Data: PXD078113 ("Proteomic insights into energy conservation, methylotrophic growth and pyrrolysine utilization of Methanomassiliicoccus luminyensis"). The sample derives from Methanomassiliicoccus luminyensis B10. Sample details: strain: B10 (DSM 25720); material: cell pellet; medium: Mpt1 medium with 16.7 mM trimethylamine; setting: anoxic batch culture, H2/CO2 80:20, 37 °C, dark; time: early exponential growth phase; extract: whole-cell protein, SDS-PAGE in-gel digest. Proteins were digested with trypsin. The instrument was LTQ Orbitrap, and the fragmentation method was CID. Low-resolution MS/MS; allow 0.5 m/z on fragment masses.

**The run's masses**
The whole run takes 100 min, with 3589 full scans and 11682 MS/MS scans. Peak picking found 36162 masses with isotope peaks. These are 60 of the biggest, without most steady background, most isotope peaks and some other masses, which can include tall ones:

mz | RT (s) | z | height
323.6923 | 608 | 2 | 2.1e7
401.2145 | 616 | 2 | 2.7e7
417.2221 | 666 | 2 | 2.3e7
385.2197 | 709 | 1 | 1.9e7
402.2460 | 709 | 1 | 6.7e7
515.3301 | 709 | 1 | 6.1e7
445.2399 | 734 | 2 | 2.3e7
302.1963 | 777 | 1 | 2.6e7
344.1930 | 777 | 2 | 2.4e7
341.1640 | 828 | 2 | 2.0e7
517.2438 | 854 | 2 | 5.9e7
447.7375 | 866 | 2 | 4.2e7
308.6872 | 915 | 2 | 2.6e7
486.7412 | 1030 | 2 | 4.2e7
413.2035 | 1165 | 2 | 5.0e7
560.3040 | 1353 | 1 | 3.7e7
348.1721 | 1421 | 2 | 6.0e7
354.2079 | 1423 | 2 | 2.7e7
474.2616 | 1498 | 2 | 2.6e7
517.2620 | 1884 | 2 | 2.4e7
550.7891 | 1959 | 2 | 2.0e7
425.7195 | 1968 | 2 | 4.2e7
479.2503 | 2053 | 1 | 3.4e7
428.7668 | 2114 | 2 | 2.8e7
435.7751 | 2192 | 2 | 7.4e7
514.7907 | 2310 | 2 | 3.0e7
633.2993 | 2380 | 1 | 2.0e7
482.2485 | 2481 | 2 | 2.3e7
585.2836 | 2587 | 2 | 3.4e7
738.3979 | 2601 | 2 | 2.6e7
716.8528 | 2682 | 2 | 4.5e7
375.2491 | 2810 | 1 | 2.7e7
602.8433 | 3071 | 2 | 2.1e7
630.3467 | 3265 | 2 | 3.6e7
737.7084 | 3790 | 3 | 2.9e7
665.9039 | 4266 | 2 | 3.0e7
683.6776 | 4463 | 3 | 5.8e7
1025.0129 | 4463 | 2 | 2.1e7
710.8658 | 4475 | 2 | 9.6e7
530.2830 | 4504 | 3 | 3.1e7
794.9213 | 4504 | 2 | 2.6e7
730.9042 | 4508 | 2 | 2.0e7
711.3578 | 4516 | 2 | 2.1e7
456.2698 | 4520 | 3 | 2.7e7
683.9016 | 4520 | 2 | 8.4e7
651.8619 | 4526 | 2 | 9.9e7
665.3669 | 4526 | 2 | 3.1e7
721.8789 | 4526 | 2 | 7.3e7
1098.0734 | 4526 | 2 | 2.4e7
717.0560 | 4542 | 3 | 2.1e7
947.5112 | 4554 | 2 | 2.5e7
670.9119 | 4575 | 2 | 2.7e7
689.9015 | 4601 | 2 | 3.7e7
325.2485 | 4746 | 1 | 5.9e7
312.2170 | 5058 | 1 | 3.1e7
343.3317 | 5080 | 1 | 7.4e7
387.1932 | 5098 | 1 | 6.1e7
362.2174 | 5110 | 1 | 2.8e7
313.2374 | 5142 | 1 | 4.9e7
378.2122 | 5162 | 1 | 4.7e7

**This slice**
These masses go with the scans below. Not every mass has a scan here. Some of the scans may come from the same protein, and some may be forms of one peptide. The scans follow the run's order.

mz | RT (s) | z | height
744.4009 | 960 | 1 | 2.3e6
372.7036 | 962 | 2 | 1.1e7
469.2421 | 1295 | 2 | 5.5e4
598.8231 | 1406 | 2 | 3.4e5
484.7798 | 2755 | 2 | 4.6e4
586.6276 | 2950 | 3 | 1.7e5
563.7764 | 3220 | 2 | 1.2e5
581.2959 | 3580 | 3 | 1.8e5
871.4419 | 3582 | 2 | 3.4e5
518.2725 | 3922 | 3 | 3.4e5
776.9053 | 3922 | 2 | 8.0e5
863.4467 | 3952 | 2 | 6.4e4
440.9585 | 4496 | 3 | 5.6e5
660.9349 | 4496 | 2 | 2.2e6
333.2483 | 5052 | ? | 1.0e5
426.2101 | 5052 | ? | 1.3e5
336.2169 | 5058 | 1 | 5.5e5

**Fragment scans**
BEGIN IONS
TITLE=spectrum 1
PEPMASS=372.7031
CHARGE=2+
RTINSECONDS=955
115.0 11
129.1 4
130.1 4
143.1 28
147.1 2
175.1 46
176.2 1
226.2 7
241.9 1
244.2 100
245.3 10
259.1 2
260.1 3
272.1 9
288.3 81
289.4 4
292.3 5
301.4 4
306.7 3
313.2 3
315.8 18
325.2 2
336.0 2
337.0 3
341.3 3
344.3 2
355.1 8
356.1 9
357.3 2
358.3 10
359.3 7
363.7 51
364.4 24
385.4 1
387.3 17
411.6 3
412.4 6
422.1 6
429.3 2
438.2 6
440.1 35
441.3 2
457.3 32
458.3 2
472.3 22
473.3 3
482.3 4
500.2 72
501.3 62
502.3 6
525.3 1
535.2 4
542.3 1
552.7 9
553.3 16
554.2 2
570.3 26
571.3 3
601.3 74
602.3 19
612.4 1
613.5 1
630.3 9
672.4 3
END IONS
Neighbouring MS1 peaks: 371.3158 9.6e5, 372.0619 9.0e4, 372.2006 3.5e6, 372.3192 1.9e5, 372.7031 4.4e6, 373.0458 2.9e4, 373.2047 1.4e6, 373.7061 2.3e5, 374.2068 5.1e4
Matched peaks: 175.1 is y1 +R, 288.3 is y2 +I, 387.3 is y3 +V, 630.3 is y5 +EN, 315.8 is y5++, 115.0 is b2 +GG, 244.2 is b3 +E, 358.3 is b4 +N, 457.3 is b5 +V, 570.3 is b6 +I, 226.2 is b3-H2O, 553.3 is b6-NH3, 363.7 is precursor-H2O++, 458.3 is b5 M+1, 554.2 is b6-NH3 M+1, 571.3 is b6 M+1
Suggested sequence: GGENVIR, probability 95%
Protein: Probable transcription termination protein NusA (nusA, R9TCN9, Methanomassiliicoccus intestinalis)

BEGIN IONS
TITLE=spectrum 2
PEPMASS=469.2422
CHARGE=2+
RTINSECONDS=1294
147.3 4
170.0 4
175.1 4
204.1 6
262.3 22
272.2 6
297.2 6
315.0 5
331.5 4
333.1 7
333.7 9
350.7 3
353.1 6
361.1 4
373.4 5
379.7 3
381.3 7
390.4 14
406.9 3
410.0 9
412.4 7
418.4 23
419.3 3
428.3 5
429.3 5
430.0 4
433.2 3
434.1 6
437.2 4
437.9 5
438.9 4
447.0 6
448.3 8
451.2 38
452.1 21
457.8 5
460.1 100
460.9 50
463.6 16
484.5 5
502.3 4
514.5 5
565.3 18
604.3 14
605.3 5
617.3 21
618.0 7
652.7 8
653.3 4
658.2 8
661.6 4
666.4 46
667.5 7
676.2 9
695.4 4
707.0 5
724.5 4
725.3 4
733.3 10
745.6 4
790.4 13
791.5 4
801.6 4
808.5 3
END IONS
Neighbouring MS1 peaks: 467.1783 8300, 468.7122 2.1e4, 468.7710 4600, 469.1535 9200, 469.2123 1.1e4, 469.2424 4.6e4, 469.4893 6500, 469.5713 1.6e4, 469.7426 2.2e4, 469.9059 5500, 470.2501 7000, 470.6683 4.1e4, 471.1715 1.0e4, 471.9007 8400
Matched peaks: 175.1 is y1 +R, 262.3 is y2 +S, 418.4 is y4 +GV, 565.3 is y5 +M[Oxidation], 666.4 is y6 +T, 333.7 is y6++, 390.4 is y7++ +L, 272.2 is b3 +TGL, 373.4 is b4 +T, 676.2 is b7 +M[Oxidation]GV, 410.0 is y8-H2O++, 502.3 is b5-H2O, 460.1 is precursor-H2O++, 419.3 is y4 M+1, 667.5 is y6 M+1
Suggested sequence: TGLTM[Oxidation]GVSR, probability 99%
Protein: Small ribosomal subunit protein uS13 (rps13p, R9T5A1, Methanomassiliicoccus intestinalis)

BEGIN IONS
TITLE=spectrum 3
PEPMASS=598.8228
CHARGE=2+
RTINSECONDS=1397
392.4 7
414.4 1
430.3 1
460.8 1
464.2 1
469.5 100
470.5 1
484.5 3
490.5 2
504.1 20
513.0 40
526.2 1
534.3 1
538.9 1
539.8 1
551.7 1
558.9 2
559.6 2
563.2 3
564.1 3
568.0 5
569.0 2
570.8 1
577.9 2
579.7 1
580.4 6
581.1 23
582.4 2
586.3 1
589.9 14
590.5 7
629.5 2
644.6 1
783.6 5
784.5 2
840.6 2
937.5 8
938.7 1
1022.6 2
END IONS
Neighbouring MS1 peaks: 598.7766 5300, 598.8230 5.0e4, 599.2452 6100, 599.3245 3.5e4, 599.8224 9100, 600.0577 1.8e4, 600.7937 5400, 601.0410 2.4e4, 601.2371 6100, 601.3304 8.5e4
Matched peaks: 629.5 is y6, 783.6 is y8 +PG, 392.4 is y8++, 840.6 is y9 +G, 937.5 is y10 +P, 469.5 is y10++, 513.0 is y11++ +S, 1022.6 is b12, 504.1 is y11-H2O++, 589.9 is precursor-H2O++, 784.5 is y8 M+1, 938.7 is y10 M+1
Suggested sequence: ATSPGPGAQAAIR, probability 99%
Protein: Small ribosomal subunit protein uS11 (rps11p, R9T6A1, Methanomassiliicoccus intestinalis)

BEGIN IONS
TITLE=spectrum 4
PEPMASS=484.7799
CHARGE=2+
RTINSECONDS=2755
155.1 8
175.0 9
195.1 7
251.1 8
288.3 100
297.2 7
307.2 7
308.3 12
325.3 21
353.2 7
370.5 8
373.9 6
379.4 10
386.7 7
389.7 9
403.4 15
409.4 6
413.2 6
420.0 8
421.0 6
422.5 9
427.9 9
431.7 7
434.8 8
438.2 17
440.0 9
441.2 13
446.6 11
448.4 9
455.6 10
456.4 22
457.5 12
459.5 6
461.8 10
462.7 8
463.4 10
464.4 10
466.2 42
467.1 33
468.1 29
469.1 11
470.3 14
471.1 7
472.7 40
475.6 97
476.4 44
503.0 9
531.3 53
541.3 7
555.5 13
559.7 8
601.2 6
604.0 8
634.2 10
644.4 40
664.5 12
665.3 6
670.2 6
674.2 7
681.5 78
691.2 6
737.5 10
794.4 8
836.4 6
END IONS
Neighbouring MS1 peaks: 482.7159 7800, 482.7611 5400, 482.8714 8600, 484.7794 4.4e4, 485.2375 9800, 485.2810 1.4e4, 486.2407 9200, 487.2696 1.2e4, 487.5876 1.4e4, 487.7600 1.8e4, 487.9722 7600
Matched peaks: 175.0 is y1 +R, 288.3 is y2 +I, 403.4 is y3 +D, 531.3 is y4 +Q, 644.4 is y5 +L, 379.4 is y6++ +L, 427.9 is y7++ +P, 325.3 is b3 +NPL, 438.2 is b4 +L, 681.5 is b6 +QD, 794.4 is b7 +I, 836.4 is y7-H2O, 195.1 is b2-NH3, 307.2 is b3-H2O, 308.3 is b3-NH3, 664.5 is b6-NH3, 297.2 is a3, 475.6 is precursor-H2O++, 665.3 is b6-NH3 M+1
Suggested sequence: NPLLQDIR, probability 99%
Protein: Nucleoside-triphosphatase MMINT_12250 (MMINT_12250, R9T773, Methanomassiliicoccus intestinalis)

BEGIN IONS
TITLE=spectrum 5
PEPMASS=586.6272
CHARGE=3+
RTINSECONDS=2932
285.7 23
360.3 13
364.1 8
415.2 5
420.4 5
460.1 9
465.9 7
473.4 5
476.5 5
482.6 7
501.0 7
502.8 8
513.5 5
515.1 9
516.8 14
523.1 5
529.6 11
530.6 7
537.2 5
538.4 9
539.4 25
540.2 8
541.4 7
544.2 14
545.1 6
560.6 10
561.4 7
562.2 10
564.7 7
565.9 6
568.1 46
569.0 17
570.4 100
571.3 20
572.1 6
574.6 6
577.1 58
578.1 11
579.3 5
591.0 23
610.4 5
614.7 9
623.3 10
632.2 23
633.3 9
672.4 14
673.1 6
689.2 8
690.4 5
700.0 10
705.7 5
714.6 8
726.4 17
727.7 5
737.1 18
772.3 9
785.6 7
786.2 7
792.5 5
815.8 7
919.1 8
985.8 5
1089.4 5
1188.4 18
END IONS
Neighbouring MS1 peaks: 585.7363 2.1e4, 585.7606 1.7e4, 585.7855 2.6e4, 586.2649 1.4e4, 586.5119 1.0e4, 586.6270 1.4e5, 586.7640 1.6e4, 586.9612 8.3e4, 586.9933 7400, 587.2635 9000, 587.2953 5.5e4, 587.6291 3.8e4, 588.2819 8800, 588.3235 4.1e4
Matched peaks: 360.3 is y3 +GQR, 473.4 is y4 +L, 570.4 is y5 +P, 285.7 is y5++, 726.4 is y7 +GV, 420.4 is y8++ +I, 672.4 is y12++, 415.2 is b4, 562.2 is b5 +M[Oxidation], 460.1 is b8++ +NQD, 516.8 is b9++ +I, 1089.4 is b10 +G, 700.0 is b13++ +VPL, 792.5 is b15++ +GQ, 737.1 is y13-H2O++, 544.2 is b5-H2O, 545.1 is b5-H2O M+1, 571.3 is y5 M+1
Suggested sequence: GIPM[Oxidation]M[Oxidation]NQDIGVPLGQR, probability 95%
Protein: Methyl-coenzyme M reductase subunit alpha (MMINT_15640, R9TAZ9, Methanomassiliicoccus intestinalis)

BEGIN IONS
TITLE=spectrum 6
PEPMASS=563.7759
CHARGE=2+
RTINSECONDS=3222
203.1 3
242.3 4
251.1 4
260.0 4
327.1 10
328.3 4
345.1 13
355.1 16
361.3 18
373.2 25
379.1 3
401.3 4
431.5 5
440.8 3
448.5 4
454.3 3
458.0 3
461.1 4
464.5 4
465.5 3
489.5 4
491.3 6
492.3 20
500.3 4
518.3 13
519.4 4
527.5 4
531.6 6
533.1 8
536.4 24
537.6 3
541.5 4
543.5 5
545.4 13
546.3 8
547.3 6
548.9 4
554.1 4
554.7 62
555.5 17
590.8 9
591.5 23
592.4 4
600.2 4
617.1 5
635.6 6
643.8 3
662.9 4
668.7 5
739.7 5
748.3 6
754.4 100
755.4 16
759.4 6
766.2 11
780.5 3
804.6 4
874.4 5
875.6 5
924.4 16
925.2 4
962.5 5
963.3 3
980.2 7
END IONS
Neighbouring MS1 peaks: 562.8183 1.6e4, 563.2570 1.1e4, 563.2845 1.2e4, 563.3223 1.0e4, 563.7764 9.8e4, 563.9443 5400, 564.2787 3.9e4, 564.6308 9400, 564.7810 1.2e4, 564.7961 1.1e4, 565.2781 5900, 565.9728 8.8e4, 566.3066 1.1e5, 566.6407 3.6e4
Matched peaks: 361.3 is y3 +DVK, 492.3 is y4 +M, 591.5 is y5 +V, 754.4 is y6 +Y, 924.4 is y8 +GL, 203.1 is b2 +SD, 260.0 is b3 +G, 373.2 is b4 +L, 536.4 is b5 +Y, 766.2 is b7 +VM, 355.1 is b4-H2O, 518.3 is b5-H2O, 748.3 is b7-H2O, 962.5 is b9-H2O, 345.1 is a4, 554.7 is precursor-H2O++, 519.4 is b5-H2O M+1, 537.6 is b5 M+1, 592.4 is y5 M+1, 755.4 is y6 M+1, 925.2 is y8 M+1
Suggested sequence: SDGLYVMDVK, probability 99%
Protein: Small ribosomal subunit protein uS2 (rps2P, R9T493, Methanomassiliicoccus intestinalis)

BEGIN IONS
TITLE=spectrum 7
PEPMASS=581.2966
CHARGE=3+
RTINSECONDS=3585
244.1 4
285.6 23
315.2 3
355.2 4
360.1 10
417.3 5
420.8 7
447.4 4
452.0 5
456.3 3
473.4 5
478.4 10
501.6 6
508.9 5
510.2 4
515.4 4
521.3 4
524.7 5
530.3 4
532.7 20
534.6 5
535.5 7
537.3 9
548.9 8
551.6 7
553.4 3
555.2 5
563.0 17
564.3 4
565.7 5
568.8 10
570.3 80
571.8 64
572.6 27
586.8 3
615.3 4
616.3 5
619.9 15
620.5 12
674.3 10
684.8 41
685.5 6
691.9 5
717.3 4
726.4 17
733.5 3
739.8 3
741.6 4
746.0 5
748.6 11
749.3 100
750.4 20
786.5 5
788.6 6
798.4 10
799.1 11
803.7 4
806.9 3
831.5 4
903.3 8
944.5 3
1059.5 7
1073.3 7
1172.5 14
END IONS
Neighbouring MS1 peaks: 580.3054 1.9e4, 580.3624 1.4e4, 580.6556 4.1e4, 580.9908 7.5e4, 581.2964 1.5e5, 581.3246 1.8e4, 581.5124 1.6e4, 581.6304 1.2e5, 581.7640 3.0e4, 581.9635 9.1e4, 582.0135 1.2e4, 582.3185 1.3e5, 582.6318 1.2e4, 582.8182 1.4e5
Relative to scan 5, the neutral mass is about 15.99 Da lighter. Recurring here: that scan's y3, y4, y5, y5++ and y7. Moved by the same mass, divided by the ion's charge: that scan's b9++ to 508.9, b13++ to 691.9.
Matched peaks: 360.1 is y3 +GQR, 473.4 is y4 +L, 570.3 is y5 +P, 285.6 is y5++, 726.4 is y7 +GV, 786.5 is y14++, 903.3 is b8, 508.9 is b9++ +I, 537.3 is b10++ +G, 1172.5 is b11 +V, 586.8 is b11++, 691.9 is b13++ +PL, 532.7 is y10-H2O++
Suggested sequence: GIPMM[Oxidation]NQDIGVPLGQR, probability 55%; or GIPM[Oxidation]MNQDIGVPLGQR, probability 40%
Protein: Methyl-coenzyme M reductase subunit alpha (MMINT_15640, R9TAZ9, Methanomassiliicoccus intestinalis)

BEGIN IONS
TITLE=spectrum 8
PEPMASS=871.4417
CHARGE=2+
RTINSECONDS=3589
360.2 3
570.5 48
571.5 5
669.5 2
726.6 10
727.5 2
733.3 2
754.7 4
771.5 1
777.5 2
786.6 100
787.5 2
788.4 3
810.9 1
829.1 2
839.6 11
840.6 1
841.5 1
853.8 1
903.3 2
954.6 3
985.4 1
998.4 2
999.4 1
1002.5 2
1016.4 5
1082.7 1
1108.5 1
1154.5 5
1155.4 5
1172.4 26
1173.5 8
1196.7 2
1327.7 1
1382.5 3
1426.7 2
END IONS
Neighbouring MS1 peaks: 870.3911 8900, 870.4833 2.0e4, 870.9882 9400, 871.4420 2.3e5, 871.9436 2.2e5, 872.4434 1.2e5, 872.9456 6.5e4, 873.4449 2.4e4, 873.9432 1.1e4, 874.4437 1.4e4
Compared with scan 5, the neutral mass is about 15.99 Da lighter. The peaks in common include that scan's y3, y5 and y7.
Matched peaks: 360.2 is y3 +GQR, 570.5 is y5 +PL, 669.5 is y6 +V, 726.6 is y7 +G, 839.6 is y8 +I, 954.6 is y9 +D, 786.6 is y14++, 788.4 is b7, 1016.4 is b9 +DI, 1172.4 is b11 +GV, 1382.5 is b13 +PL, 777.5 is y14-H2O++, 1154.5 is b11-H2O, 1155.4 is b11-NH3, 571.5 is y5 M+1, 727.5 is y7 M+1, 840.6 is y8 M+1, 1173.5 is b11 M+1
Suggested sequence: GIPM[Oxidation]MNQDIGVPLGQR, probability 85%; or GIPMM[Oxidation]NQDIGVPLGQR, probability 10%
Protein: Methyl-coenzyme M reductase subunit alpha (MMINT_15640, R9TAZ9, Methanomassiliicoccus intestinalis)

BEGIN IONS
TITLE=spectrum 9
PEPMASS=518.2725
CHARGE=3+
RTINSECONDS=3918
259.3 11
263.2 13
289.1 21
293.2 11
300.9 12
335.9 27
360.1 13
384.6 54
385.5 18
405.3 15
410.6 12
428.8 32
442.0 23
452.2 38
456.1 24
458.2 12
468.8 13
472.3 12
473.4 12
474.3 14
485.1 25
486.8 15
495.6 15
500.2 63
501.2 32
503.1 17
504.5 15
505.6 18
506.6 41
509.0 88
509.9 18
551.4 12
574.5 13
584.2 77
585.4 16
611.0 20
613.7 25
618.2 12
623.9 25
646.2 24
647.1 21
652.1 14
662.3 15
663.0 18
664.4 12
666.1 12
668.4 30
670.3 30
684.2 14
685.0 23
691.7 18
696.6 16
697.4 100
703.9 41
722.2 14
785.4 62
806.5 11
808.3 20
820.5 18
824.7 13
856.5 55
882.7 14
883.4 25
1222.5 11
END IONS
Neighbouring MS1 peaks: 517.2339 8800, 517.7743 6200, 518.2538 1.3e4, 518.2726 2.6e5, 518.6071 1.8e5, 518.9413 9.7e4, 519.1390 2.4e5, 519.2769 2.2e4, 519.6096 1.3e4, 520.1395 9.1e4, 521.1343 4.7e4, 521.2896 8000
Matched peaks: 289.1 is y3 +AAK, 452.2 is y4 +Y, 670.3 is y6 +FA, 785.4 is y7 +D, 856.5 is y8 +A, 428.8 is y8++, 485.1 is y9++ +I, 685.0 is y14++, 584.2 is b7, 697.4 is b8 +I, 384.6 is b9++ +A, 883.4 is b10 +D, 551.4 is b12++ +FA, 668.4 is b14++ +YA, 703.9 is b15++ +A, 623.9 is b13-H2O++, 585.4 is b7 M+1
Suggested sequence: LAAGEAAIADFAYAAK, probability 99%
Protein: Methyl-coenzyme M reductase subunit alpha (MMINT_15640, R9TAZ9, Methanomassiliicoccus intestinalis)

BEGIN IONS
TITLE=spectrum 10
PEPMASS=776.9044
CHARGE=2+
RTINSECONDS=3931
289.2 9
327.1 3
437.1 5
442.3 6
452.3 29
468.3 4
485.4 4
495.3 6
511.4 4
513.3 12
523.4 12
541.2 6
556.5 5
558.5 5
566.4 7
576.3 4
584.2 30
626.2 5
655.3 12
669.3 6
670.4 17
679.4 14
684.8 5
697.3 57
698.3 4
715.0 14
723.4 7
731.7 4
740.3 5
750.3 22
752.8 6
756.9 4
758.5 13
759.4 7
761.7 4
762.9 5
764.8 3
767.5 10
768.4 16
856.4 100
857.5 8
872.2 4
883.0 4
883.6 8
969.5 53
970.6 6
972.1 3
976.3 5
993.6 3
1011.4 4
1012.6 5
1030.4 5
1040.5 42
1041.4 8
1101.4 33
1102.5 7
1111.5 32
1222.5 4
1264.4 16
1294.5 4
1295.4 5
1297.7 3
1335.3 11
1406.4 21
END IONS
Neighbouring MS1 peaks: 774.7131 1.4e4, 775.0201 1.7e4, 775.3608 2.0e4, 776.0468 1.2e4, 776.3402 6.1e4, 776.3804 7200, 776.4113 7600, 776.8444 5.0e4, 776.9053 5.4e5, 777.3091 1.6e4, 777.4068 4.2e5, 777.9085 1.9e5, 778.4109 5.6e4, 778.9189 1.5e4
The same neutral mass as scan 9, at another charge and at about the same time. The peaks in common include that scan's b7, b8, b10, y3, y4, y6, y8 and y14++.
Matched peaks: 289.2 is y3 +AAK, 452.3 is y4 +Y, 523.4 is y5 +A, 670.4 is y6 +F, 856.4 is y8 +AD, 969.5 is y9 +I, 1040.5 is y10 +A, 1111.5 is y11 +A, 1297.7 is y13 +GE, 684.8 is y14++ +A, 442.3 is b5, 513.3 is b6 +A, 584.2 is b7 +A, 697.3 is b8 +I, 883.6 is b10 +AD, 1030.4 is b11 +F, 1101.4 is b12 +A, 1264.4 is b13 +Y, 1406.4 is b15 +AA, 1222.5 is y12-H2O, 495.3 is b6-H2O, 566.4 is b7-H2O, 679.4 is b8-H2O, 750.3 is b9-H2O, 1012.6 is b11-H2O, 669.3 is a8, 698.3 is b8 M+1, 857.5 is y8 M+1, 970.6 is y9 M+1, 1041.4 is y10 M+1, 1102.5 is b12 M+1
Suggested sequence: LAAGEAAIADFAYAAK, probability 99%
Protein: Methyl-coenzyme M reductase subunit alpha (MMINT_15640, R9TAZ9, Methanomassiliicoccus intestinalis)

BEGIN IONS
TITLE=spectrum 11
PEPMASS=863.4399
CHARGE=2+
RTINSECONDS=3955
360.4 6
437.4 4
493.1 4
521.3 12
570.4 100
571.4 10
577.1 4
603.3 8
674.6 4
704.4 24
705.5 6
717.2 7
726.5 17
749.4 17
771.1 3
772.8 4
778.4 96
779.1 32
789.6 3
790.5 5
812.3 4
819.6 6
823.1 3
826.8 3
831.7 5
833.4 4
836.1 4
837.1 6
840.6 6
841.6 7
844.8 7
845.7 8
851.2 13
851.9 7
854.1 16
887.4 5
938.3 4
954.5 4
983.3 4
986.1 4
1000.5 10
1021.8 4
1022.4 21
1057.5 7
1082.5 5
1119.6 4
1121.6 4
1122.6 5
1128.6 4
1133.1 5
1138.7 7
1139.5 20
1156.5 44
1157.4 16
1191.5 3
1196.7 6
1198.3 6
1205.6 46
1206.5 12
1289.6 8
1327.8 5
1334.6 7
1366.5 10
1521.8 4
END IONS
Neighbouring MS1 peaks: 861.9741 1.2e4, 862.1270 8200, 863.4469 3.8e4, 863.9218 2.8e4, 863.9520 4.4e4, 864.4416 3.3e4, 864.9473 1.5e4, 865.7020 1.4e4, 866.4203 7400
Against scan 8, the neutral mass is about 16.00 Da lighter. The peaks in common include that scan's y3, y5, y7 and y9. Moved by the same mass, divided by the ion's charge: that scan's b9 to 1000.5, b11 to 1156.5, b13 to 1366.5, y14++ to 778.4.
Matched peaks: 360.4 is y3 +GQR, 570.4 is y5 +PL, 726.5 is y7 +GV, 954.5 is y9 +DI, 1082.5 is y10 +Q, 1196.7 is y11 +N, 1327.8 is y12 +M, 778.4 is y14++ +PM, 887.4 is b8, 1000.5 is b9 +I, 1057.5 is b10 +G, 1156.5 is b11 +V, 1366.5 is b13 +PL, 983.3 is b9-NH3, 1139.5 is b11-NH3, 1128.6 is a11, 854.1 is precursor-H2O++, 571.4 is y5 M+1, 1157.4 is b11 M+1
Suggested sequence: GIPMMNQDIGVPLGQR, probability 99%
Protein: Methyl-coenzyme M reductase subunit alpha (MMINT_15640, R9TAZ9, Methanomassiliicoccus intestinalis)

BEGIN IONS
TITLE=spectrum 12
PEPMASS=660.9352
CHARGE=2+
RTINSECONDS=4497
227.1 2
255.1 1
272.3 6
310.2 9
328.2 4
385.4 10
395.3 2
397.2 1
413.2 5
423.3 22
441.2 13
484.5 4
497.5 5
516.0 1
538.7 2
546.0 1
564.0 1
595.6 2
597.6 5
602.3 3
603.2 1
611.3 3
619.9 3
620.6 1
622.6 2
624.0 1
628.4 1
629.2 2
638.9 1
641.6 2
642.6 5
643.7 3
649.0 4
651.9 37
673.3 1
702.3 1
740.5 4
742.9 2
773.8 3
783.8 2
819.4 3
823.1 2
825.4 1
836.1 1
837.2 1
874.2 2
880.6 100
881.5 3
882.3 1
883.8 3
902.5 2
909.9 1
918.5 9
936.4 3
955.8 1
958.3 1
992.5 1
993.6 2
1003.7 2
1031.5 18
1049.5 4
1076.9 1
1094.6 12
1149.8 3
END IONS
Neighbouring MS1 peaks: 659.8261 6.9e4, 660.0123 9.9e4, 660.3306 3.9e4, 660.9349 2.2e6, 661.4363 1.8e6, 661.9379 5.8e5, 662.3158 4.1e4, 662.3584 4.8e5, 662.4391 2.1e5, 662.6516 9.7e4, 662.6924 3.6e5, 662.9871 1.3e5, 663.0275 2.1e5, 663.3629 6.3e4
Matched peaks: 272.3 is y2 +PR, 385.4 is y3 +I, 484.5 is y4 +V, 597.6 is y5 +I, 880.6 is y8 +PVS, 993.6 is y9 +I, 497.5 is y9++, 1094.6 is y10 +T, 328.2 is b3 +ILT, 310.2 is b3-H2O, 423.3 is b4-H2O, 819.4 is b8-H2O, 918.5 is b9-H2O, 1031.5 is b10-H2O, 413.2 is a4, 441.2 is b4 or y8++, 651.9 is precursor-H2O++, 881.5 is y8 M+1
Suggested sequence: ILTIPVSIVIPR, probability 99%
Protein: XRE family transcriptional regulator (MMINT_17550, R9T8R7, Methanomassiliicoccus intestinalis)

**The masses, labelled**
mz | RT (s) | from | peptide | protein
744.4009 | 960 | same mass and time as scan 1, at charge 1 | GGENVIR | nusA
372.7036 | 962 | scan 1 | GGENVIR | nusA
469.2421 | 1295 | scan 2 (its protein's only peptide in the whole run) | TGLTM[Oxidation]GVSR | rps13p (rests on one peptide)
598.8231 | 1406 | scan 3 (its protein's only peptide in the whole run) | ATSPGPGAQAAIR | rps11p (rests on one peptide)
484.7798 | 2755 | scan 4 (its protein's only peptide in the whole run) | NPLLQDIR | Nucleoside-triphosphatase MMINT_12250 (R9T773) (rests on one peptide)
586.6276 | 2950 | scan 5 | GIPM[Oxidation]M[Oxidation]NQDIGVPLGQR | Methyl-coenzyme M reductase subunit alpha (R9TAZ9)
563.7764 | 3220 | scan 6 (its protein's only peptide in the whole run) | SDGLYVMDVK | rps2P (rests on one peptide)
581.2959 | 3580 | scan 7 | GIPMM[Oxidation]NQDIGVPLGQR (site uncertain) | Methyl-coenzyme M reductase subunit alpha (R9TAZ9)
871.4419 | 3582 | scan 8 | GIPM[Oxidation]MNQDIGVPLGQR (site uncertain) | Methyl-coenzyme M reductase subunit alpha (R9TAZ9)
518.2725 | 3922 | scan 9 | LAAGEAAIADFAYAAK | Methyl-coenzyme M reductase subunit alpha (R9TAZ9)
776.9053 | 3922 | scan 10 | LAAGEAAIADFAYAAK | Methyl-coenzyme M reductase subunit alpha (R9TAZ9)
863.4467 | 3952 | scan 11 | GIPMMNQDIGVPLGQR | Methyl-coenzyme M reductase subunit alpha (R9TAZ9)
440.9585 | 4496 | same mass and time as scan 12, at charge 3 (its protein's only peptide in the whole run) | ILTIPVSIVIPR | XRE family transcriptional regulator (R9T8R7) (rests on one peptide)
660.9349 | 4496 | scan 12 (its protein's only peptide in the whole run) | ILTIPVSIVIPR | XRE family transcriptional regulator (R9T8R7) (rests on one peptide)
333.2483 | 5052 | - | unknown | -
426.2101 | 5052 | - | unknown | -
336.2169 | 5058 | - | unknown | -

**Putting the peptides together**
- Scans 5, 7, 8, 9, 10 and 11: 2 peptides of Methyl-coenzyme M reductase subunit alpha (MMINT_15640, R9TAZ9, Methanomassiliicoccus intestinalis). These scans cover residues 52-67 and 241-256 of its 551 residues.